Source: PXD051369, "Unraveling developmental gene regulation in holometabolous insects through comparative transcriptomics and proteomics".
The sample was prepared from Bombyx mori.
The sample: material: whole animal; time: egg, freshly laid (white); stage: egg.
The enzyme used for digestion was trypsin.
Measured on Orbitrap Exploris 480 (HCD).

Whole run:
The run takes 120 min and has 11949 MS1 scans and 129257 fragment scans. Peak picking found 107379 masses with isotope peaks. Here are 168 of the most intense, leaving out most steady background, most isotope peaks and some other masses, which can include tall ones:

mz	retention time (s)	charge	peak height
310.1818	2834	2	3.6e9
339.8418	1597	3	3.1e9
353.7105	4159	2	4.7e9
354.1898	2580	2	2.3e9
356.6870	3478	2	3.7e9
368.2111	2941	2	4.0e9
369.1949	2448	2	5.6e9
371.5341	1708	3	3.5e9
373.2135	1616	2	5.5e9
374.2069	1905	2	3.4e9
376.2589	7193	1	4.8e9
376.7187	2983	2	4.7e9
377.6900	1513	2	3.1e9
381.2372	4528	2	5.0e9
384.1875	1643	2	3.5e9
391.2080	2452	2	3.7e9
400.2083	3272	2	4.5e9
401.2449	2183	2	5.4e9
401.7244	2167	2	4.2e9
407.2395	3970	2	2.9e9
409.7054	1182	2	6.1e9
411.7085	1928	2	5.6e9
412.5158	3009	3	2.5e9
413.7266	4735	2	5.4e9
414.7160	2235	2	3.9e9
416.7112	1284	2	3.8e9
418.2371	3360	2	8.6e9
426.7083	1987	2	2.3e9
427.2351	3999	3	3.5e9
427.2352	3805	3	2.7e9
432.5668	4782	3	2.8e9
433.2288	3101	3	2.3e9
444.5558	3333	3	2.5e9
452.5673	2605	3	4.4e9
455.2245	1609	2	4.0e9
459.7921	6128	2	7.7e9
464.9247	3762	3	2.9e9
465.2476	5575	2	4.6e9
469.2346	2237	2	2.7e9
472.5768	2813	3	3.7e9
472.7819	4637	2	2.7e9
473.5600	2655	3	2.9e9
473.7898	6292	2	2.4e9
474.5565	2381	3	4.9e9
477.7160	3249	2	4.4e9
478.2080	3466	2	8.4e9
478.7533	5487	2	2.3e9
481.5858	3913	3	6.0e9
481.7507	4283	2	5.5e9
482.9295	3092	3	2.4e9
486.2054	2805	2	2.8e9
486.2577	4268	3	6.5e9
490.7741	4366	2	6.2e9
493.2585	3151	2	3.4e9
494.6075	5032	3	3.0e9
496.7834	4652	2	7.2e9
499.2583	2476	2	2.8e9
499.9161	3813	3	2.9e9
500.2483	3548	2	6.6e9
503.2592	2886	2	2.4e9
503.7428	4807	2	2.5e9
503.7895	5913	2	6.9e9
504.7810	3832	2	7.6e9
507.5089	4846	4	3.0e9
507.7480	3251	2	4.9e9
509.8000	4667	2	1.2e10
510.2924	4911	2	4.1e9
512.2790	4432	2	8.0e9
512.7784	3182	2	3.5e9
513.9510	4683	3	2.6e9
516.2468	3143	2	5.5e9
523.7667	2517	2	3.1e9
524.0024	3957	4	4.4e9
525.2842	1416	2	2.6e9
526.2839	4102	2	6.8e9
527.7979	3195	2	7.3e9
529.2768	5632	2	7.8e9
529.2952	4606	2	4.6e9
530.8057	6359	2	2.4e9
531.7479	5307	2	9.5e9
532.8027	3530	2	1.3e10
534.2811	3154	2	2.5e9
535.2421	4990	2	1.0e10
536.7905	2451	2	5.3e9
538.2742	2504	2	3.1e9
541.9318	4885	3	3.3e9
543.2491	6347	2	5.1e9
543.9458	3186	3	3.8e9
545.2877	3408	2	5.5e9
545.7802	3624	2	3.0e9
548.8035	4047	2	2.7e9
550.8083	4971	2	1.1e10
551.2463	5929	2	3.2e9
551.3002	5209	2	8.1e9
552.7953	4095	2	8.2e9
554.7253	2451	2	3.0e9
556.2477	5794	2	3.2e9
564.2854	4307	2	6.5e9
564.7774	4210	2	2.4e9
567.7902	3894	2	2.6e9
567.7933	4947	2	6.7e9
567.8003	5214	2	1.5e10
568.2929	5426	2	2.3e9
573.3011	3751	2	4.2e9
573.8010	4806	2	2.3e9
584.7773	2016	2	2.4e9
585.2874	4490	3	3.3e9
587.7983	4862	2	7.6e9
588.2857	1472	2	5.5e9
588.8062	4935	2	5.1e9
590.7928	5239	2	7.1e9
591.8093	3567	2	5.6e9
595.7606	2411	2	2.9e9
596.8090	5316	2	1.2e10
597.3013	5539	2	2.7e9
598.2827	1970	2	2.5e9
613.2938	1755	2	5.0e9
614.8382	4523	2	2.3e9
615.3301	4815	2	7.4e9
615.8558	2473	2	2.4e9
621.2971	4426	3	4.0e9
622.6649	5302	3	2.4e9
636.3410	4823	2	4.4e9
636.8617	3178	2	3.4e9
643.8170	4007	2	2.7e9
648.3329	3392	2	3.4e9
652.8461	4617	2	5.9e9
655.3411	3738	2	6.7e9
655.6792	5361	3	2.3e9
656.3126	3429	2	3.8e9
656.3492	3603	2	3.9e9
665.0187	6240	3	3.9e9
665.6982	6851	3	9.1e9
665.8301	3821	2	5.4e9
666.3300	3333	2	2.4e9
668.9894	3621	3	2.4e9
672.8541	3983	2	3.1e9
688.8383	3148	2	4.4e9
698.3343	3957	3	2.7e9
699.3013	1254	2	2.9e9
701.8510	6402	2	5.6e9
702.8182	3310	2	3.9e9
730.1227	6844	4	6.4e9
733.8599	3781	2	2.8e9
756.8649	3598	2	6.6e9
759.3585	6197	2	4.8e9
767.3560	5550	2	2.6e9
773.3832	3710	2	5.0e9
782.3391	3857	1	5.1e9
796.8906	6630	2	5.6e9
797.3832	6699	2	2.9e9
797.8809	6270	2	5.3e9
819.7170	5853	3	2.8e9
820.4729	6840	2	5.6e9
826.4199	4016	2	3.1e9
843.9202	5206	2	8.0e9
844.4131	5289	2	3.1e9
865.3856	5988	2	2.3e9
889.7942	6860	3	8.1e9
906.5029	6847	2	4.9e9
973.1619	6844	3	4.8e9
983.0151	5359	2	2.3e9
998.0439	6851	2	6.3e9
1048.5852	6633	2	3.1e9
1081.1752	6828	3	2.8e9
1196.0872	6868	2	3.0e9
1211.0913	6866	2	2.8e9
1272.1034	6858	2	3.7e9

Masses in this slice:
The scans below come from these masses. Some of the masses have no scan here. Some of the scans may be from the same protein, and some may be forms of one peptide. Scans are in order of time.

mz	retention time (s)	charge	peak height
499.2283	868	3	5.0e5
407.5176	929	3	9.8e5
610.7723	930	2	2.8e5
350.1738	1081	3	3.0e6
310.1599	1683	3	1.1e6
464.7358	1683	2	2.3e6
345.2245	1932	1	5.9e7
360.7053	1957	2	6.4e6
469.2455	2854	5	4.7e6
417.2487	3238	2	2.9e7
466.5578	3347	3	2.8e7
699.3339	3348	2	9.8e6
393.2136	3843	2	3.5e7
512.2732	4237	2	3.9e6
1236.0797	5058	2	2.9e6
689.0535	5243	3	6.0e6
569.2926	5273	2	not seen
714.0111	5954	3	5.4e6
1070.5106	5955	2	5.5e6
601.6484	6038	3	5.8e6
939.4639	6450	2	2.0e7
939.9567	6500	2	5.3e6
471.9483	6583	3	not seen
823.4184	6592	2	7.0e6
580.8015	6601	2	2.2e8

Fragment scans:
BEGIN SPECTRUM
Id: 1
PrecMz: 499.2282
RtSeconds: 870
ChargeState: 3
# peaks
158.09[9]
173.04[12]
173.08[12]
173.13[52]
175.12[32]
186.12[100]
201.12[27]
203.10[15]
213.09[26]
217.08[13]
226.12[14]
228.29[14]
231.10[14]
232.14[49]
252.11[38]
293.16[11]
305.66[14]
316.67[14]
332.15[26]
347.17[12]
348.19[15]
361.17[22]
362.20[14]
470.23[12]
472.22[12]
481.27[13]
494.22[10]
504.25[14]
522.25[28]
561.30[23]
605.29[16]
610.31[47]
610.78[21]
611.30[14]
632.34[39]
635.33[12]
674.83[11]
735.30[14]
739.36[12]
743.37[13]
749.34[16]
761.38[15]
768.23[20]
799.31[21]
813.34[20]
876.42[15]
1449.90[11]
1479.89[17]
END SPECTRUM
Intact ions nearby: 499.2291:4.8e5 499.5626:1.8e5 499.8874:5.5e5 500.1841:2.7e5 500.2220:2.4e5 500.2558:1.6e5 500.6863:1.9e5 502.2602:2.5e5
Peak identities: y4 561.30; y5 632.34; y5²⁺ 316.67; y6 761.38; y7 876.42; y11²⁺ 674.83; b6 735.30; b10²⁺ 610.78; y6-H2O 743.37; y8-NH3²⁺ 494.22
Candidate: M(ox)KSEQDEAEREK (confidence 0.99)
Source protein: Calreticulin (crt, Q7Z1E6)

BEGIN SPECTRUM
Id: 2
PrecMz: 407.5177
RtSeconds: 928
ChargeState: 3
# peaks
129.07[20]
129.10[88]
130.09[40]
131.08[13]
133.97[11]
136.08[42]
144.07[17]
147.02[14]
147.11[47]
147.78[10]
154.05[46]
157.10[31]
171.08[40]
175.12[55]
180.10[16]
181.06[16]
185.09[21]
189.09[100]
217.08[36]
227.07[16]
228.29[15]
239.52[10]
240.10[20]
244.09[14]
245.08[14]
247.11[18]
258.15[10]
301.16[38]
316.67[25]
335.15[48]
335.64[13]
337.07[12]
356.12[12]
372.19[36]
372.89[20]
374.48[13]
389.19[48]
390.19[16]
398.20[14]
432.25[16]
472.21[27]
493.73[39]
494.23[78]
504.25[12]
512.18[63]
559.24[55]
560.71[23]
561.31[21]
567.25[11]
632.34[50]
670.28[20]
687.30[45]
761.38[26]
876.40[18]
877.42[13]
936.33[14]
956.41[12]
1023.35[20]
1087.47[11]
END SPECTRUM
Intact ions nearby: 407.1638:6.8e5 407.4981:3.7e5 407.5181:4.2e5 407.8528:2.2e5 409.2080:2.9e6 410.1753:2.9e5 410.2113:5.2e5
Against scan 1, this peptide measures about 275.13 Da lighter. Shared peaks include that scan's y4, y5, y5²⁺, y6 and y7.
Peak identities: y1 147.11; y3 432.25; y4 561.31; y5 632.34; y5²⁺ 316.67; y6 761.38; y7 876.40; y9²⁺ 567.25; b2 217.08; y1-H2O 129.10; y1-NH3 130.09; y2-H2O 258.15; y6-H2O²⁺ 372.19; y8-H2O²⁺ 493.73; y8-NH3²⁺ 494.23; a2 189.09
Candidate: SEQDEAEREK (confidence 0.99)
Source protein: Calreticulin (crt, Q7Z1E6)

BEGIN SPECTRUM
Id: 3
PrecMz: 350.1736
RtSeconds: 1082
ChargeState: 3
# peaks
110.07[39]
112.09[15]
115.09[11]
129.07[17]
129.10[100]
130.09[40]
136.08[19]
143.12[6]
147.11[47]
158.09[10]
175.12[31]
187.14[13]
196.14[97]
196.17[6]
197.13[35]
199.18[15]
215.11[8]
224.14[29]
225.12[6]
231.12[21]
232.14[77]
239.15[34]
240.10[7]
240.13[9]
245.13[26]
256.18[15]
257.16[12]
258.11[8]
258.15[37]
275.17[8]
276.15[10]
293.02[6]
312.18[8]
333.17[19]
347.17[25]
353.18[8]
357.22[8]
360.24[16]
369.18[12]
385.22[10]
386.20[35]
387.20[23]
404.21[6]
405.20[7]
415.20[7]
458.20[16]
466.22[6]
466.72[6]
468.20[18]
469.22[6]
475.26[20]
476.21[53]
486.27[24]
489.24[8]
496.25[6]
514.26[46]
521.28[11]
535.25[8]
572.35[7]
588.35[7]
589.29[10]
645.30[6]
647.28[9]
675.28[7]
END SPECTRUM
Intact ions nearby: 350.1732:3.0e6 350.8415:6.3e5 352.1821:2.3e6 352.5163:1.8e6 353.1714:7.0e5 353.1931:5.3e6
Peak identities: y1 147.11; y2 275.17; y3 404.21; y4 535.25; b2 256.18; b3 385.22; b4 514.26; b5 645.30; y1-H2O 129.10; y1-NH3 130.09; y2-H2O 257.16; y2-NH3 258.15; y3-H2O 386.20; y7-H2O²⁺ 466.22; y7-NH3²⁺ 466.72; b2-NH3 239.15; b4-H2O 496.25; a3 357.22; a4 486.27; int(REE) 415.20; Imm-R-NH3 112.09
Candidate: VREEMEQK (confidence 0.98)
Source protein: Major facilitator superfamily (MFS) profile domain-containing protein (A0A8R1WIT3)

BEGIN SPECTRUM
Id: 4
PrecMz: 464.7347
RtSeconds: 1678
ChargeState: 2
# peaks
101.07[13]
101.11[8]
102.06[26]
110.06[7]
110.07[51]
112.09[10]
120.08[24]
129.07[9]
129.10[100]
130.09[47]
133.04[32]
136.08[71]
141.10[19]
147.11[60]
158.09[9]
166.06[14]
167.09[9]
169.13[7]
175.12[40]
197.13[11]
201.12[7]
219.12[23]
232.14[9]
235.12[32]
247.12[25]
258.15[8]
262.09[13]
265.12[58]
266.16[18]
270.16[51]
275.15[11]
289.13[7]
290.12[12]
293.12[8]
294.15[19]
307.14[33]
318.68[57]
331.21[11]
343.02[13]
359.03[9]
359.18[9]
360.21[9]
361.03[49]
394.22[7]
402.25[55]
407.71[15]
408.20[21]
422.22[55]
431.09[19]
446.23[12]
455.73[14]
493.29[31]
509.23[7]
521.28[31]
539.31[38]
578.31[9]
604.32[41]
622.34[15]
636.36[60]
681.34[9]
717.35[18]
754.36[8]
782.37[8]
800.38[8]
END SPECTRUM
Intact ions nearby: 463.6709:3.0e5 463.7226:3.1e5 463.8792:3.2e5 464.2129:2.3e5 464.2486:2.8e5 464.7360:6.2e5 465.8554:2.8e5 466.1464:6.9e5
Peak identities: y1 175.12; y2 232.14; y3 331.21; y4 402.25; y5 539.31; y5²⁺ 270.16; y6 636.36; y6²⁺ 318.68; b2 293.12; b7 754.36; y1-NH3 158.09; a1 102.06; a2 265.12; parent-H2O²⁺ 455.73; Imm-H 110.07; Imm-R-NH3 112.09; Imm-Y 136.08
Candidate: EYPHAVGR (confidence 0.99)
Source protein: Dolichyl-diphosphooligosaccharide--protein glycosyltransferase 48 kDa subunit (778504, A0FDQ5)

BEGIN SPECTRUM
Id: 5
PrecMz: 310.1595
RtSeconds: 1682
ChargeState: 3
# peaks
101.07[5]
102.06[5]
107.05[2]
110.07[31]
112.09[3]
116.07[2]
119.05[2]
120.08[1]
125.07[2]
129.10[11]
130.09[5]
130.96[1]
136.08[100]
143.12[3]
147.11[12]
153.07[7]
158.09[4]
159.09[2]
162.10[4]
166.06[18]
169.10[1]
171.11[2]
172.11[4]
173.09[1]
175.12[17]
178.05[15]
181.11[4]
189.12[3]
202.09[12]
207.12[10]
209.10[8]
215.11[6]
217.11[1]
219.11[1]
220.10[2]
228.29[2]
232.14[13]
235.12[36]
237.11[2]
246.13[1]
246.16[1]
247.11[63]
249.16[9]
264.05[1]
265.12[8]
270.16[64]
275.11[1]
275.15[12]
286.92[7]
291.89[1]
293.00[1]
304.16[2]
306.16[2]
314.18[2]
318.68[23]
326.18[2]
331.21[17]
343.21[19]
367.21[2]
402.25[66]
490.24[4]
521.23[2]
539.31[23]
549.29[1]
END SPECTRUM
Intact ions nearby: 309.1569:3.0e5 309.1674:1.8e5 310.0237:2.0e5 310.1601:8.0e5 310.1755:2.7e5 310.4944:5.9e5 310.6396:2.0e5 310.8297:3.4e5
Same neutral mass as scan 4, in a different charge state and at about the same time. Shared peaks include scan 4's y1, y2, y3, y4, y5, y5²⁺ and y6²⁺.
Peak identities: y1 175.12; y2 232.14; y3 331.21; y4 402.25; y5 539.31; y5²⁺ 270.16; y6²⁺ 318.68; y1-NH3 158.09; y2-NH3 215.11; y3-NH3 314.18; b2-H2O 275.11; a1 102.06; a2 265.12; int(AV-CO) 143.12; int(AV) 171.11; int(HA-CO) 181.11; int(PH-CO) 207.12; int(HA) 209.10; int(PH) 235.12; int(PHA) 306.16; Imm-H 110.07; Imm-R-NH3 112.09; Imm-Y 136.08
Candidate: EYPHAVGR (confidence 0.99)
Source protein: Dolichyl-diphosphooligosaccharide--protein glycosyltransferase 48 kDa subunit (778504, A0FDQ5)

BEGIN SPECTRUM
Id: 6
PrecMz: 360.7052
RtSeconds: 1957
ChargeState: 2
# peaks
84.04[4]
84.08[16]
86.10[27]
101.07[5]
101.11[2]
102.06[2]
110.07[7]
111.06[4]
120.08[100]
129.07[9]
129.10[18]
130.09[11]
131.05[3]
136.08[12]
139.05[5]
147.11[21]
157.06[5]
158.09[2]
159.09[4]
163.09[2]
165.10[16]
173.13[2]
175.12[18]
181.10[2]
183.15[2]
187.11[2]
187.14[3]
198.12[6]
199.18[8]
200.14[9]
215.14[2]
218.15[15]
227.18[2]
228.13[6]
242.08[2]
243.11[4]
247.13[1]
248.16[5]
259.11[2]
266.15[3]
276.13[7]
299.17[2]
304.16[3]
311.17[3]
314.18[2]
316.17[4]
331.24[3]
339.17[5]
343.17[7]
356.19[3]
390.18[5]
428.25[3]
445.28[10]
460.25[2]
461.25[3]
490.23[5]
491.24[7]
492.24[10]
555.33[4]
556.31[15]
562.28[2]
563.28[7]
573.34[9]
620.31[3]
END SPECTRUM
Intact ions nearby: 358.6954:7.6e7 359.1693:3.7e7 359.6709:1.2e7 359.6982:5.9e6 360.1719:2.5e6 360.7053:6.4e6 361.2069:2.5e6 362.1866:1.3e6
Peak identities: y1 147.11; y3 331.24; y4 445.28; y6 573.34; b3 276.13; b4 390.18; y1-H2O 129.10; y1-NH3 130.09; y4-NH3 428.25; y6-NH3 556.31; int(AG-CO) 101.07; int(AG) 129.07; int(AGN) 243.11; int(NAI) 299.17; int(GNAI) 356.19; Imm-K-NH3 84.08; Imm-L/I 86.10; Imm-K 101.11; Imm-F 120.08
Candidate: FAGNAIK (confidence 0.40); alternatively something unlisted (confidence 0.60)
Source protein: Mpv17-like protein (101737744, A0A8R2LY91), if the peptide is right

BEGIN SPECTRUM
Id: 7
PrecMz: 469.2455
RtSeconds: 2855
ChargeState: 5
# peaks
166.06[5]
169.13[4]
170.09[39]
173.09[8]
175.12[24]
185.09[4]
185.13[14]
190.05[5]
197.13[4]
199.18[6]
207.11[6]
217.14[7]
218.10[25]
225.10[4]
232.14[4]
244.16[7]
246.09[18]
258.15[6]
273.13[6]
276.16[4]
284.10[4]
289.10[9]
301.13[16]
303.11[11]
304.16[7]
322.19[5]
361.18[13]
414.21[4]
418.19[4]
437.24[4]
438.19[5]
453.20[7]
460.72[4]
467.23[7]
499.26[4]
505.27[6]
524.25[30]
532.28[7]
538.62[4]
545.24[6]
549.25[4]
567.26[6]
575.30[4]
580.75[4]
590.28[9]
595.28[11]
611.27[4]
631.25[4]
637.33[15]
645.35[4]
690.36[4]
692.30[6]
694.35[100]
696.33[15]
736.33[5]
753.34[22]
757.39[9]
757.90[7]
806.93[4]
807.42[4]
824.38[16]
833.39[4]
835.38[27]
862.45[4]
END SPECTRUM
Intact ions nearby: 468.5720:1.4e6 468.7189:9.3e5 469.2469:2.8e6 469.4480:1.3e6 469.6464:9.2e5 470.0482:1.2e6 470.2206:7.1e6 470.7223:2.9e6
Peak identities: y1 175.12; y2 304.16; y3 467.23; y4 595.28; y5 696.33; y6 833.39; y12²⁺ 757.39; y12³⁺ 505.27; y13²⁺ 806.93; b3 414.21; y14-NH3²⁺ 862.45; b9-H2O²⁺ 499.26
Candidate: LYHSTQVSVRPLQHTQYER (confidence 0.99)
Source protein: Dolichyl-diphosphooligosaccharide--protein glycosyltransferase 48 kDa subunit (778504, A0FDQ5)
Looks chimeric with: NMGLYGER (2+, m/z 470.22): b2 246.09; b3 303.11; y3 361.18; y4 524.25; y5 637.33; y6 694.35

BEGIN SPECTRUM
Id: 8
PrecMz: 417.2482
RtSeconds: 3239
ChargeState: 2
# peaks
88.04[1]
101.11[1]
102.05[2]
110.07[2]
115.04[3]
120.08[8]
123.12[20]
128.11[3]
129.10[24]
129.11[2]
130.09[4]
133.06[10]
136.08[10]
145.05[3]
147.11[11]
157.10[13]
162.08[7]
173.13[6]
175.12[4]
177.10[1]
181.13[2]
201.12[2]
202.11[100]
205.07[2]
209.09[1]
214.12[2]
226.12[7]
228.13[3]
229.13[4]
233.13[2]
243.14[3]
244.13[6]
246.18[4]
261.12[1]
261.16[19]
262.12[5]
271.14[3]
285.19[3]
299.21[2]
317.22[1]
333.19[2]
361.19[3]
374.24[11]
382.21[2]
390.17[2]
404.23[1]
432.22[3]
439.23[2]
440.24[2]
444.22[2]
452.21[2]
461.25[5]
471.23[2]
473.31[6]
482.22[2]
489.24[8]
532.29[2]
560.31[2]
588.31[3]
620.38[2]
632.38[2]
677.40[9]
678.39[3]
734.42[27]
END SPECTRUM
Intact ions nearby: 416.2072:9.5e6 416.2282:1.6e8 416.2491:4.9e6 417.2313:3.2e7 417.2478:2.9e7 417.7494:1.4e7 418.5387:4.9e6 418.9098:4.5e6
Peak identities: y1 147.11; y2 246.18; y3 317.22; y4 374.24; y5 473.31; y6 620.38; y7 677.40; y8 734.42; b2 157.10; b3 214.12; b4 361.19; b7 588.31; y1-NH3 130.09; y3-H2O 299.21; a2 129.10; a4 333.19; int(GGF) 262.12; Imm-K 101.11; Imm-F 120.08
Candidate: VGGFVGAVK (confidence 0.99)
Source protein: Major facilitator superfamily (MFS) profile domain-containing protein (A0A8R1WIT3)

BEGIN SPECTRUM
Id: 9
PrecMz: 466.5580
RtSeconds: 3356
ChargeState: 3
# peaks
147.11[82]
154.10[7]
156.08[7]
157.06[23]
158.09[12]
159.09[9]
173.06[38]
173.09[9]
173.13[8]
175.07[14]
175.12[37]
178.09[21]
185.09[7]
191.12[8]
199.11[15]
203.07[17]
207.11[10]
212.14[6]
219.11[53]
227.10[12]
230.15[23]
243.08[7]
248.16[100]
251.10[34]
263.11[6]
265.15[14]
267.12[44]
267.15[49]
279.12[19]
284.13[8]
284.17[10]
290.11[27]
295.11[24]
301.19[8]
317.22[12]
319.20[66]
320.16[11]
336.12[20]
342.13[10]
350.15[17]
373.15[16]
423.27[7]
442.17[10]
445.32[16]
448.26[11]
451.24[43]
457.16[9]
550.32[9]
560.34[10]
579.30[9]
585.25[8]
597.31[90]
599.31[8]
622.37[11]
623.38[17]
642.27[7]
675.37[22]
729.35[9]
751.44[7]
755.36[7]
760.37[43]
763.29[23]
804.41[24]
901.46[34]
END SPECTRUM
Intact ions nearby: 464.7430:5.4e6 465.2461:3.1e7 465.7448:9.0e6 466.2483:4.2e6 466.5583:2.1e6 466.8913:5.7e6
Peak identities: y1 147.11; y3 317.22; y4 445.32; y5 560.34; y6 675.37; y7 804.41; y8 901.46; y8²⁺ 451.24; a2 267.15; int(DPE) 342.13; int(DPED) 457.16; int(PEDDK) 585.25; int(PEDDKG) 642.27
Candidate: FFSDPEDDKGLK (confidence 0.99)
Source protein: Calreticulin (crt, Q7Z1E6)

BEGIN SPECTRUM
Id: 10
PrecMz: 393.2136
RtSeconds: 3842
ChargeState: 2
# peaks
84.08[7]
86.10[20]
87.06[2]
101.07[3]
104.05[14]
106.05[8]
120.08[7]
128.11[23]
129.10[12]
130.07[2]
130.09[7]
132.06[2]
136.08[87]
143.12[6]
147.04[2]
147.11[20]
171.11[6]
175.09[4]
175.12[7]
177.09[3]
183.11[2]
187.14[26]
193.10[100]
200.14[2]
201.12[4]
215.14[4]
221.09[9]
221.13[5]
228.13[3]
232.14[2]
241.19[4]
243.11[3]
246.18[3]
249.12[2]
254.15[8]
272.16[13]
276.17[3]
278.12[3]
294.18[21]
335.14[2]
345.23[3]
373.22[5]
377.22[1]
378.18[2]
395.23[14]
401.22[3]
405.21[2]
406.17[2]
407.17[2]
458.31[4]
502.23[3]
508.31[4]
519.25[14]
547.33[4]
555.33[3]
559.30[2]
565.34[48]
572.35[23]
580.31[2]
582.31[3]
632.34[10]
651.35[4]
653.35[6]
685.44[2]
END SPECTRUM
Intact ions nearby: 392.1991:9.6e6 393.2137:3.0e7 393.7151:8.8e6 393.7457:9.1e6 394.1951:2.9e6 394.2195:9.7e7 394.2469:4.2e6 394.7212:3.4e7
Peak identities: y1 147.11; y2 294.18; y3 395.23; y4 508.31; y5 565.34; b2 221.09; b3 278.12; y1-H2O 129.10; y1-NH3 130.09; y2-H2O 276.17; y3-H2O 377.22; y5-H2O 547.33; a2 193.10; int(GL-CO) 143.12; int(GL) 171.11; int(LT-CO) 187.14; int(LT) 215.14; int(TF-CO) 221.13; int(TF) 249.12; int(GLT-H2O) 254.15; int(GLT) 272.16; Imm-K-NH3 84.08; Imm-L/I 86.10; Imm-F 120.08; Imm-Y 136.08
Candidate: GYGLTFK (confidence 0.99)
Source protein: Dolichyl-diphosphooligosaccharide--protein glycosyltransferase 48 kDa subunit (778504, A0FDQ5)

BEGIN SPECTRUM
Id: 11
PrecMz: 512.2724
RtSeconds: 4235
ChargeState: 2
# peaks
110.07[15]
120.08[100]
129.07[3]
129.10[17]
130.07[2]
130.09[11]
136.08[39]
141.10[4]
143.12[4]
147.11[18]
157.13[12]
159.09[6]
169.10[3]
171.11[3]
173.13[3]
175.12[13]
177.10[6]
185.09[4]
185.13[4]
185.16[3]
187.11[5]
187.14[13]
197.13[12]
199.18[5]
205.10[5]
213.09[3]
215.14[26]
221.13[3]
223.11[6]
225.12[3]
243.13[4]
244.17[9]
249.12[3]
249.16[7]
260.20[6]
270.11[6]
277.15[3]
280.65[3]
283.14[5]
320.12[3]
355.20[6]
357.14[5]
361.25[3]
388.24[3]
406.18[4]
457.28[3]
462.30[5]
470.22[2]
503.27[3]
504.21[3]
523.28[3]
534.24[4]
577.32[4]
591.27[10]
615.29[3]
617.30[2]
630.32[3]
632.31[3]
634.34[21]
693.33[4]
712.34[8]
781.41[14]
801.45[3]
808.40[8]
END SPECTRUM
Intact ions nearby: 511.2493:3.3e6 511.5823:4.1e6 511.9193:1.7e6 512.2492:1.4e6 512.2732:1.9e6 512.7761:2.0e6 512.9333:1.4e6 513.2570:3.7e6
Peak identities: y1 147.11; y2 260.20; y3 361.25; y4 462.30; y5 577.32; y6 634.34; y7 781.41; b2 243.13; y1-H2O 129.10; y1-NH3 130.09; y5-NH3²⁺ 280.65; b2-H2O 225.12; a2 215.14; parent-H2O²⁺ 503.27; int(FG-CO) 177.10; int(FG) 205.10; int(FGD) 320.12; Imm-F 120.08
Candidate: ELFGDTTIK (confidence 0.99)
Source protein: DnaJ-19 (101738661, H6VTQ9)

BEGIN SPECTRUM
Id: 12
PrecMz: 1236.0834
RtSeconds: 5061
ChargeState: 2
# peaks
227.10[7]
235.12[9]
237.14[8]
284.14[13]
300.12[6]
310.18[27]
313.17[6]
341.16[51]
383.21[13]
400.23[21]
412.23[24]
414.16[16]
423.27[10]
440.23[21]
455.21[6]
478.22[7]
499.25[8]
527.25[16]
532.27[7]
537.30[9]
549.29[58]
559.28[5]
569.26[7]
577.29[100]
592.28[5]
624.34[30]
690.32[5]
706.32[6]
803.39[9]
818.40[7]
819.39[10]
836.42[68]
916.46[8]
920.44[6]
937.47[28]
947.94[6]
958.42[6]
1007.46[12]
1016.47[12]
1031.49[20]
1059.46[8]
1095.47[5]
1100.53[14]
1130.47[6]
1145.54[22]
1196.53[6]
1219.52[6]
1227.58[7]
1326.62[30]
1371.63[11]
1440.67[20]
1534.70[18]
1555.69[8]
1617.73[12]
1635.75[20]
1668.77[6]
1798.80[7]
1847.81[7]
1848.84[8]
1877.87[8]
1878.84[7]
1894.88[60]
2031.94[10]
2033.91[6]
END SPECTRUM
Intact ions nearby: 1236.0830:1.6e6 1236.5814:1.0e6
Peak identities: y2 310.18; y4 537.30; y5 624.34; y7 836.42; y8 937.47; y9 1100.53; y11 1326.62; y12 1440.67; y13 1555.69; y14 1668.77; y16 1894.88; y16²⁺ 947.94; y17 2031.94; y17²⁺ 1016.47; b3 341.16; b4 440.23; b5 577.29; b7 803.39; b8 916.46; b9 1031.49; b10 1145.54; b12 1371.63; b13 1534.70; b14 1635.75; b16 1847.81; y7-H2O 818.40; y7-NH3 819.39; y8-NH3 920.44; y16-NH3 1877.87; y17-H2O²⁺ 1007.46; b5-H2O 559.28; b14-H2O 1617.73; a3 313.17; a4 412.23; a5 549.29; parent-NH3²⁺ 1227.58; int(PE) 227.10; int(HP) 235.12; int(VH) 237.14; int(PW) 284.14; int(PDS) 300.12; int(PWV) 383.21; int(PDSN) 414.16; int(PEID) 455.21; int(PDSNL) 527.25; int(PEIDN) 569.26
Candidate: GPWVHPEIDNPEYTPDSNLYK (confidence 0.99)
Source protein: Calreticulin (crt, Q7Z1E6)

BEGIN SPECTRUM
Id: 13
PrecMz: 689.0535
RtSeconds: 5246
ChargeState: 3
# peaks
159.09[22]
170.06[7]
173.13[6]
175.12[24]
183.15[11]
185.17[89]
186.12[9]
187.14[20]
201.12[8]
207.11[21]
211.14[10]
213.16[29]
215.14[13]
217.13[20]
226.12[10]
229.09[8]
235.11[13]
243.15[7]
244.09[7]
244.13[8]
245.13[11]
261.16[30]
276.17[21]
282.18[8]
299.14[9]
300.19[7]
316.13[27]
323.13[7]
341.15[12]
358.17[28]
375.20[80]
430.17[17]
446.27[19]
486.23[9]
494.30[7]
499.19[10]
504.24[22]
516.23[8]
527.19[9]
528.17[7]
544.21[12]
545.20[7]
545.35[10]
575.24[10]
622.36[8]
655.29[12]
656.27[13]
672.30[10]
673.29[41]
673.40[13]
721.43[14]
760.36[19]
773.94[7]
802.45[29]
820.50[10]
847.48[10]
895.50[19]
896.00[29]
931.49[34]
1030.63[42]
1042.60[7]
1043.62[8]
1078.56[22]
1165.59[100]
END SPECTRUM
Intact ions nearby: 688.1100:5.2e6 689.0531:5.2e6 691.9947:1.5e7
Peak identities: y4 494.30; y5 622.36; y6 721.43; y7 820.50; y9 1030.63; y16²⁺ 895.50; b2 276.17; y16²⁺ 13C 896.00
Candidate: FKPFSNEGKPLVVQFTVK (confidence 0.90)
Source protein: Calreticulin (crt, Q7Z1E6)
Looks chimeric with: VISFEEQVASIR (2+, m/z 689.38): y1 175.12; b2 213.16; b3 300.19; y4 446.27; y5 545.35; y6 673.40; y7 802.45; y8 931.49; y9 1078.56; y10 1165.59

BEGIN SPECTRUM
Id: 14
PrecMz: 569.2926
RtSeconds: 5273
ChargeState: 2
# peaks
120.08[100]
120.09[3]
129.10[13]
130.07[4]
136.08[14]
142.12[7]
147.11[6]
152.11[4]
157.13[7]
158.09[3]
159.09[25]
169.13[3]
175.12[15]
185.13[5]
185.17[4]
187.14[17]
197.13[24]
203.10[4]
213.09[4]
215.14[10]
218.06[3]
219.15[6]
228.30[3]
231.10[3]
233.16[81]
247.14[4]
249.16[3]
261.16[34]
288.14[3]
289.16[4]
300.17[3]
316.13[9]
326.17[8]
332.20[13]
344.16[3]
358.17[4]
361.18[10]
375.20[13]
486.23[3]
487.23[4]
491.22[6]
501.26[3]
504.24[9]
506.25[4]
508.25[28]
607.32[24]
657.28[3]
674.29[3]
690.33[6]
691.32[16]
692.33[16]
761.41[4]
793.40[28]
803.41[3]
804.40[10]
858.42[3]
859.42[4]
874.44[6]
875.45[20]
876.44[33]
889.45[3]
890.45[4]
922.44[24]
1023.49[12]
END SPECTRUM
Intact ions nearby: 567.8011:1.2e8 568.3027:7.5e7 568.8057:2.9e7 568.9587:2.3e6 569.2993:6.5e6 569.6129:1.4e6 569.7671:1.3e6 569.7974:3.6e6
Peak identities: y1 175.12; y3 361.18; y4 508.25; y5 607.32; y6 793.40; y7 922.44; y8 1023.49; b2 215.14; y1-NH3 158.09; y3-NH3 344.16; y4-NH3 491.22; b2-H2O 197.13; b3-H2O 326.17; a2 187.14; int(TE-CO) 203.10; int(TE-H2O) 213.09; int(VF-CO) 219.15; int(TE) 231.10; int(VF) 247.14; int(EW-CO) 288.14; int(EW) 316.13; Imm-F 120.08; Imm-W 159.09
Candidate: LTEWVFGER selected as M+1 (confidence 0.99)
Source protein: Dolichyl-diphosphooligosaccharide--protein glycosyltransferase 48 kDa subunit (778504, A0FDQ5)

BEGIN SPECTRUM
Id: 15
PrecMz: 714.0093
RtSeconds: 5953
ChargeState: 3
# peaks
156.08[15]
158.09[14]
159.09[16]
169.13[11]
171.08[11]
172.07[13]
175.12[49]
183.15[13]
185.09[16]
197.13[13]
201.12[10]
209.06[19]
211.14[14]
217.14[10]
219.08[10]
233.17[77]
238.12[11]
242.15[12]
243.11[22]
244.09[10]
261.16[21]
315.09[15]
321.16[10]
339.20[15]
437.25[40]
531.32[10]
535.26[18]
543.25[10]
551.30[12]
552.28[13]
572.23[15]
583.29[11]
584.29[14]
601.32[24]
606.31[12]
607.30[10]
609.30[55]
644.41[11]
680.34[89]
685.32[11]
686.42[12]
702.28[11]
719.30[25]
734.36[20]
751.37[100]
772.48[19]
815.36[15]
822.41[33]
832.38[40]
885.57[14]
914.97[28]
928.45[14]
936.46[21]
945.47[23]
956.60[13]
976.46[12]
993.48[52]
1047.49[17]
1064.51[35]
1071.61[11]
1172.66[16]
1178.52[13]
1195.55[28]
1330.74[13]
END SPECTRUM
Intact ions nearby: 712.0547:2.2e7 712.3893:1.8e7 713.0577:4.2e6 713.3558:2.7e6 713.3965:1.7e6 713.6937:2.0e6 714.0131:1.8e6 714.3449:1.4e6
Peak identities: y1 175.12; y3 437.25; y4 552.28; y5 609.30; y6 680.34; y7 751.37; y8 822.41; y9 936.46; y10 993.48; y11 1064.51; y12 1195.55; b2 261.16; b7 719.30; b8 832.38; b9 945.47; y1-NH3 158.09; y2-NH3 321.16; y10-NH3 976.46; y11-NH3 1047.49; y12-NH3 1178.52; b7-NH3 702.28; b8-NH3 815.36; a2 233.17; int(GN) 172.07; int(AGN) 243.11; int(AGD) 244.09
Candidate: FIDDGGNLLMAGNAAAGDVYR (confidence 0.99)
Source protein: Dolichyl-diphosphooligosaccharide--protein glycosyltransferase 48 kDa subunit (778504, A0FDQ5)

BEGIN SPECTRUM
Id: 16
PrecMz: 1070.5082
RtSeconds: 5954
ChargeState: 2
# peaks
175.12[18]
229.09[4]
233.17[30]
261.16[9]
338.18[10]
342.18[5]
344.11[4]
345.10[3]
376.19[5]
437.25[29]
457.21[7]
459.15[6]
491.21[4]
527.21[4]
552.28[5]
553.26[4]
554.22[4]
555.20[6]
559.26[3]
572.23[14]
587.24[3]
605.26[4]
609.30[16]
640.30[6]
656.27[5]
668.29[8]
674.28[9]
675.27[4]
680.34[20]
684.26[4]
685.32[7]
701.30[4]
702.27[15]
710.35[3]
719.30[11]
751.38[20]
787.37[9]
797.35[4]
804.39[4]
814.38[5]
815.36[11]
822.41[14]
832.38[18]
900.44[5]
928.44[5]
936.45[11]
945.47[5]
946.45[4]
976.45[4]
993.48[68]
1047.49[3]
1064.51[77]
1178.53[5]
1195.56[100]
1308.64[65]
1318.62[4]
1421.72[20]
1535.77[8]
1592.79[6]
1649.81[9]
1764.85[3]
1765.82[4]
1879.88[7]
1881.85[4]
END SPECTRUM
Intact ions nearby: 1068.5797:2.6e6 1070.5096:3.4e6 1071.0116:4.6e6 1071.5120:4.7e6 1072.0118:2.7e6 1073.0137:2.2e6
The same neutral mass as scan 15, at another charge and at about the same time. Recurring here: that scan's y5, y6, y7, y8, y9, y10, y11 and y12.
Peak identities: y1 175.12; y2 338.18; y3 437.25; y4 552.28; y5 609.30; y6 680.34; y7 751.38; y8 822.41; y9 936.45; y10 993.48; y11 1064.51; y12 1195.56; y13 1308.64; y14 1421.72; y15 1535.77; y16 1592.79; y17 1649.81; y19 1879.88; b2 261.16; b3 376.19; b4 491.21; b6 605.26; b7 719.30; b8 832.38; b9 945.47; b13 1318.62; y10-NH3 976.45; y11-NH3 1047.49; y12-NH3 1178.53; b6-H2O 587.24; b7-NH3 702.27; b8-H2O 814.38; b8-NH3 815.36; b9-NH3 928.44; a2 233.17; a8 804.39; int(GGN) 229.09; int(GGNL) 342.18; int(DDGG) 345.10
Candidate: FIDDGGNLLMAGNAAAGDVYR (confidence 0.99)
Source protein: Dolichyl-diphosphooligosaccharide--protein glycosyltransferase 48 kDa subunit (778504, A0FDQ5)

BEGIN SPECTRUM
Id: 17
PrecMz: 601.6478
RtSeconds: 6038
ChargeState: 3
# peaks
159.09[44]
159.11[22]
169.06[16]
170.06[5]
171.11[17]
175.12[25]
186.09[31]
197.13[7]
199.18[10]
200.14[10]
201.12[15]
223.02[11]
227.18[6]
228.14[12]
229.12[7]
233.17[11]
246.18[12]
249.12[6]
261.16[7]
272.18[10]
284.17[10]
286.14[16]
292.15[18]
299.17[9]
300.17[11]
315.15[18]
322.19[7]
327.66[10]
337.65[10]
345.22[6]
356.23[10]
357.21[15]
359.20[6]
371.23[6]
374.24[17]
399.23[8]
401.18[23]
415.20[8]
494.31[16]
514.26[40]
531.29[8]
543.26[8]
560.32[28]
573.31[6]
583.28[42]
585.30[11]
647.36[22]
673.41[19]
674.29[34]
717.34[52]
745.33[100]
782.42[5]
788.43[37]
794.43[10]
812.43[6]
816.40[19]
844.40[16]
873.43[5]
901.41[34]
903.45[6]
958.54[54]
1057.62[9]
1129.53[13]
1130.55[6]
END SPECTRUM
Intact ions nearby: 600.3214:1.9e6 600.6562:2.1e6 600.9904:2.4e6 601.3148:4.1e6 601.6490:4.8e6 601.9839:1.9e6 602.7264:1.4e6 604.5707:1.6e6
Peak identities: y2 246.18; y3 374.24; y4 560.32; y5 673.41; y6 788.43; y8 958.54; y9 1057.62; b3 401.18; b4 514.26; b5 674.29; b5²⁺ 337.65; b6 745.33; b7 844.40; b8 901.41; b10 1129.53; y3-H2O 356.23; y3-NH3 357.21; b4-NH3²⁺ 249.12; a6 717.34; a7 816.40; a8 873.43; int(AV) 171.11; int(QV-CO) 200.14; int(LD-CO) 201.12; int(QV) 228.14; int(LD) 229.12; int(LW-CO) 272.18; int(GLD) 286.14; int(LW) 300.17; int(WQ) 315.15; int(GLDL) 399.23; int(DLW) 415.20; int(DLWQ) 543.26; Imm-W 159.09
Candidate: RDEIC(cam)AVGLDLWQVK selected as M+1 (confidence 0.99)
Source protein: Calreticulin (crt, Q7Z1E6)

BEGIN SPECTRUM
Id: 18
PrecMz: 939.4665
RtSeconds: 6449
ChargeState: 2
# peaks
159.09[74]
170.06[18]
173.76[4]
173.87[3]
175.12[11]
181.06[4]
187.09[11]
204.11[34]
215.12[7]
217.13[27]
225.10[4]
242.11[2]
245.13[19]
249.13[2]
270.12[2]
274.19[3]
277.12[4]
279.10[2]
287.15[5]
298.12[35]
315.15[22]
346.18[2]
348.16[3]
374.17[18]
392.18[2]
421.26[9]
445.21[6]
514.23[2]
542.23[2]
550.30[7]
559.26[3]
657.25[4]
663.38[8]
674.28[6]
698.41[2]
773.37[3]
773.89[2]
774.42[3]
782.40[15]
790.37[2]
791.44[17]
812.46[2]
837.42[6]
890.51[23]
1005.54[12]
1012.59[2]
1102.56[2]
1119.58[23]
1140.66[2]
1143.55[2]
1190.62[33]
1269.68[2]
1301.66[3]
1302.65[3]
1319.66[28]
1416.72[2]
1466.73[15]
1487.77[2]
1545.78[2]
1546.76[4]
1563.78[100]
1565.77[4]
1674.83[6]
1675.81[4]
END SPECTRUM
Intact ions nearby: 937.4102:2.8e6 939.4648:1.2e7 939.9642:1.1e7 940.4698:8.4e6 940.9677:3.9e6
Peak identities: y1 175.12; y2 274.19; y3 421.26; y4 550.30; y5 663.38; y6 791.44; y7 890.51; y8 1005.54; y9 1119.58; y10 1190.62; y11 1319.66; y12 1466.73; y13 1563.78; y13²⁺ 782.40; b2 315.15; y6-NH3 774.42; y9-NH3 1102.56; y11-H2O 1301.66; y13-H2O 1545.78; y13-NH3 1546.76; y13-NH3²⁺ 773.89; y14-NH3 1674.83; y14-H2O²⁺ 837.42; b2-NH3 298.12; a2 287.15; int(PF-CO) 217.13; int(PF) 245.13; int(FE-CO) 249.13; int(FE) 277.12; int(FEA) 348.16; int(PFE) 374.17; int(PFEA) 445.21; int(PFEAN) 559.26; int(PFEAND) 674.28; Imm-W 159.09
Candidate: WQPFEANDVQLEFVR (confidence 0.99)
Source protein: Dolichyl-diphosphooligosaccharide--protein glycosyltransferase 48 kDa subunit (778504, A0FDQ5)

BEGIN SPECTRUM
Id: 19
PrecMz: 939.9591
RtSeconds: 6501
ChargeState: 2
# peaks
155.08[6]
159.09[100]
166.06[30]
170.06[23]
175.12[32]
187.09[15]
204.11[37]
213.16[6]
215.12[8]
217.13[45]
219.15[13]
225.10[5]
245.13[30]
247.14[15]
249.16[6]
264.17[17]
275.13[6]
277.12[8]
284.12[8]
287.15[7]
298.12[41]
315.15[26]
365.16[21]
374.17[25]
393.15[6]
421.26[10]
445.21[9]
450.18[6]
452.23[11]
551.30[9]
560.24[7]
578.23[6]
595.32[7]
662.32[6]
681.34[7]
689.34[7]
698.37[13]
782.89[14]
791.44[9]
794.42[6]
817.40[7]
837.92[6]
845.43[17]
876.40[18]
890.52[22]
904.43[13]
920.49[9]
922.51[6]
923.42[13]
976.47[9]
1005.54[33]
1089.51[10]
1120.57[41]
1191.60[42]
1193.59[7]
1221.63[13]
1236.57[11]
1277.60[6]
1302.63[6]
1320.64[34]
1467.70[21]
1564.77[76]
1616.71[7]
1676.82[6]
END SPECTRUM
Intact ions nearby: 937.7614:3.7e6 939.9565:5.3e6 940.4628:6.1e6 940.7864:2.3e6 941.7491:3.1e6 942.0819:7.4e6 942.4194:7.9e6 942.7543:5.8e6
Against scan 18, this peptide measures about 0.99 Da heavier. The peaks in common include scan 18's b2, y1, y3, y6, y7 and y8. Moved by the same mass: scan 18's y9 to 1120.57, y10 to 1191.60, y11 to 1320.64, y12 to 1467.70, y13 to 1564.77.
Peak identities: y1 175.12; y3 421.26; y6 791.44; y7 890.52; y8 1005.54; y9 1120.57; y10 1191.60; y11 1320.64; y12 1467.70; y13 1564.77; y13²⁺ 782.89; b2 315.15; y11-H2O 1302.63; y14-H2O²⁺ 837.92; b2-NH3 298.12; a2 287.15; int(PF-CO) 217.13; int(FV-CO) 219.15; int(PF) 245.13; int(FV) 247.14; int(FE) 277.12; int(PFE) 374.17; int(PFEA) 445.21; int(PFEAN(deam)) 560.24; Imm-W 159.09
Candidate: WQPFEAN(deam)DVQLEFVR (confidence 0.99)
Source protein: Dolichyl-diphosphooligosaccharide--protein glycosyltransferase 48 kDa subunit (778504, A0FDQ5)

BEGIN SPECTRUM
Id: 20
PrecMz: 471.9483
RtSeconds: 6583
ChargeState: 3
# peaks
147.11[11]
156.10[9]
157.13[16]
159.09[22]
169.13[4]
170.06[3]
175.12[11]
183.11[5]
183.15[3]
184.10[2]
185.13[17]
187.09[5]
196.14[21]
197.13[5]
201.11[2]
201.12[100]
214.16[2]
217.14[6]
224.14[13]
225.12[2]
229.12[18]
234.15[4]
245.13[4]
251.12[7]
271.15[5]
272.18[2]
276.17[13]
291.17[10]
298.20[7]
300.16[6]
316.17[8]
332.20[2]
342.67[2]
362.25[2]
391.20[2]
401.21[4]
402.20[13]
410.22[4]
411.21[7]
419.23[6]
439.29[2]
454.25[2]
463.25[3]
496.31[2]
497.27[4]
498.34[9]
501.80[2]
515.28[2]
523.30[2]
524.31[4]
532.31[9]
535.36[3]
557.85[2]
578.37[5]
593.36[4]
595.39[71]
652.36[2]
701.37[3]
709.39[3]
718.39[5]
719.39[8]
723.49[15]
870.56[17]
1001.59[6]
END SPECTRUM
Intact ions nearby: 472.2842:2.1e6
Peak identities: y1 175.12; y4 498.34; y5 595.39; y5²⁺ 298.20; y6 723.49; y6²⁺ 362.25; y7 870.56; y8 1001.59; y9²⁺ 557.85; y10²⁺ 593.36; b2 229.12; b3 300.16; b7²⁺ 410.22; y5-NH3 578.37; a2 201.12; int(IA-CO) 157.13; int(IA) 185.13; int(LM-CO) 217.14; int(LM) 245.13; int(FK) 276.17; int(ALM) 316.17
Candidate: DIALMFKPPLLR (confidence 0.99)
Source protein: Major facilitator superfamily (MFS) profile domain-containing protein (A0A8R1WIT3)

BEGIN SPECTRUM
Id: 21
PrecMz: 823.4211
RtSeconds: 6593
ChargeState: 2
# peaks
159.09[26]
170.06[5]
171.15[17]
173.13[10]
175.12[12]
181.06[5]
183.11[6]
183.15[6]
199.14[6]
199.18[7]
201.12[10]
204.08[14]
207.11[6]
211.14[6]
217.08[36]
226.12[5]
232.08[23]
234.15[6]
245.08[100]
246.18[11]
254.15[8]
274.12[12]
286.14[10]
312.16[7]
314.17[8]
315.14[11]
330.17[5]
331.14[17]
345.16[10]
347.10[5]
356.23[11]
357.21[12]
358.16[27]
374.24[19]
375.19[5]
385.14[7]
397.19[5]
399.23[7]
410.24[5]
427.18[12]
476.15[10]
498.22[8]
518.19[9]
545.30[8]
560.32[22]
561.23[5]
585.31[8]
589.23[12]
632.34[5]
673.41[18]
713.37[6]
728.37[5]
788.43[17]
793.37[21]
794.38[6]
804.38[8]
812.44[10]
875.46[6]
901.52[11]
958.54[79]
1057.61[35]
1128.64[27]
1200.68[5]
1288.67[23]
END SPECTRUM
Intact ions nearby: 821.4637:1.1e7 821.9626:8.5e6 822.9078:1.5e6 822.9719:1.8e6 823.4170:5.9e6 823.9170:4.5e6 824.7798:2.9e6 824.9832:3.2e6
Peak identities: y2 246.18; y3 374.24; y4 560.32; y5 673.41; y6 788.43; y7 901.52; y8 958.54; y9 1057.61; y10 1128.64; y11 1288.67; b2 245.08; b3 358.16; b4 518.19; b5 589.23; y3-H2O 356.23; y3-NH3 357.21; a2 217.08; a3 330.17; int(C(cam)A-CO) 204.08; int(C(cam)A) 232.08; int(IC(cam)) 274.12; int(GLD) 286.14; int(WQ) 315.14; int(C(cam)AV) 331.14; int(IC(cam)A) 345.16; int(GLDL) 399.23; Imm-W 159.09
Candidate: DEIC(cam)AVGLDLWQVK (confidence 0.90)
Source protein: Calreticulin (crt, Q7Z1E6)

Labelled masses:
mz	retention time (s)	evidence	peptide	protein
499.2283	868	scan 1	M(ox)KSEQDEAEREK	crt
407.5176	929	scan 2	SEQDEAEREK	crt
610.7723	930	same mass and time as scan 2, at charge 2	SEQDEAEREK	crt
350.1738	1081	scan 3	VREEMEQK	Major facilitator superfamily (MFS) profile domain-containing protein (A0A8R1WIT3)
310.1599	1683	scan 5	EYPHAVGR	Dolichyl-diphosphooligosaccharide--protein glycosyltransferase 48 kDa subunit (A0FDQ5)
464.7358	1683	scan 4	EYPHAVGR	Dolichyl-diphosphooligosaccharide--protein glycosyltransferase 48 kDa subunit (A0FDQ5)
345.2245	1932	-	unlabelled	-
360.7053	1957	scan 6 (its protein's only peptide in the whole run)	FAGNAIK (only a guess)	Mpv17-like protein (A0A8R2LY91), if the peptide is right (rests on one peptide)
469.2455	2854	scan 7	LYHSTQVSVRPLQHTQYER	Dolichyl-diphosphooligosaccharide--protein glycosyltransferase 48 kDa subunit (A0FDQ5)
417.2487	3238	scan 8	VGGFVGAVK	Major facilitator superfamily (MFS) profile domain-containing protein (A0A8R1WIT3)
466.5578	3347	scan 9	FFSDPEDDKGLK	crt
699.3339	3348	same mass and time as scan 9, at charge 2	FFSDPEDDKGLK	crt
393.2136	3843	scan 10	GYGLTFK	Dolichyl-diphosphooligosaccharide--protein glycosyltransferase 48 kDa subunit (A0FDQ5)
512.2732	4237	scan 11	ELFGDTTIK	DnaJ-19 (H6VTQ9)
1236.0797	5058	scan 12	GPWVHPEIDNPEYTPDSNLYK	crt
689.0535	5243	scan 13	FKPFSNEGKPLVVQFTVK	crt
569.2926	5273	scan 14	LTEWVFGER selected as M+1	Dolichyl-diphosphooligosaccharide--protein glycosyltransferase 48 kDa subunit (A0FDQ5)
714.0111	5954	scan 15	FIDDGGNLLMAGNAAAGDVYR	Dolichyl-diphosphooligosaccharide--protein glycosyltransferase 48 kDa subunit (A0FDQ5)
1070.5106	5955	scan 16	FIDDGGNLLMAGNAAAGDVYR	Dolichyl-diphosphooligosaccharide--protein glycosyltransferase 48 kDa subunit (A0FDQ5)
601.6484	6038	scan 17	RDEIC(cam)AVGLDLWQVK selected as M+1	crt
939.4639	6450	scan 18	WQPFEANDVQLEFVR	Dolichyl-diphosphooligosaccharide--protein glycosyltransferase 48 kDa subunit (A0FDQ5)
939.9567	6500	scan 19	WQPFEAN(deam)DVQLEFVR	Dolichyl-diphosphooligosaccharide--protein glycosyltransferase 48 kDa subunit (A0FDQ5)
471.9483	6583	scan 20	DIALMFKPPLLR	Major facilitator superfamily (MFS) profile domain-containing protein (A0A8R1WIT3)
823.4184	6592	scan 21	DEIC(cam)AVGLDLWQVK	crt
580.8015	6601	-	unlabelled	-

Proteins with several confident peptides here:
- Scans 1, 2, 9, 12, 13, 17 and 21: 7 peptides of Calreticulin (crt, Q7Z1E6). These scans cover residues 56-67, 81-98, 287-322 and 356-367 of its 398 residues.
- Scans 3, 8 and 20: 3 peptides of Major facilitator superfamily (MFS) profile domain-containing protein (A0A8R1WIT3). These scans cover residues 273-293 and 503-510 of its 514 residues.
- Scans 4, 5, 7, 10, 14, 15, 16, 18 and 19: 6 peptides of Dolichyl-diphosphooligosaccharide--protein glycosyltransferase 48 kDa subunit (778504, A0FDQ5). These scans cover residues 47-53, 95-115, 208-215, 271-279, 321-335 and 379-397 of its 436 residues.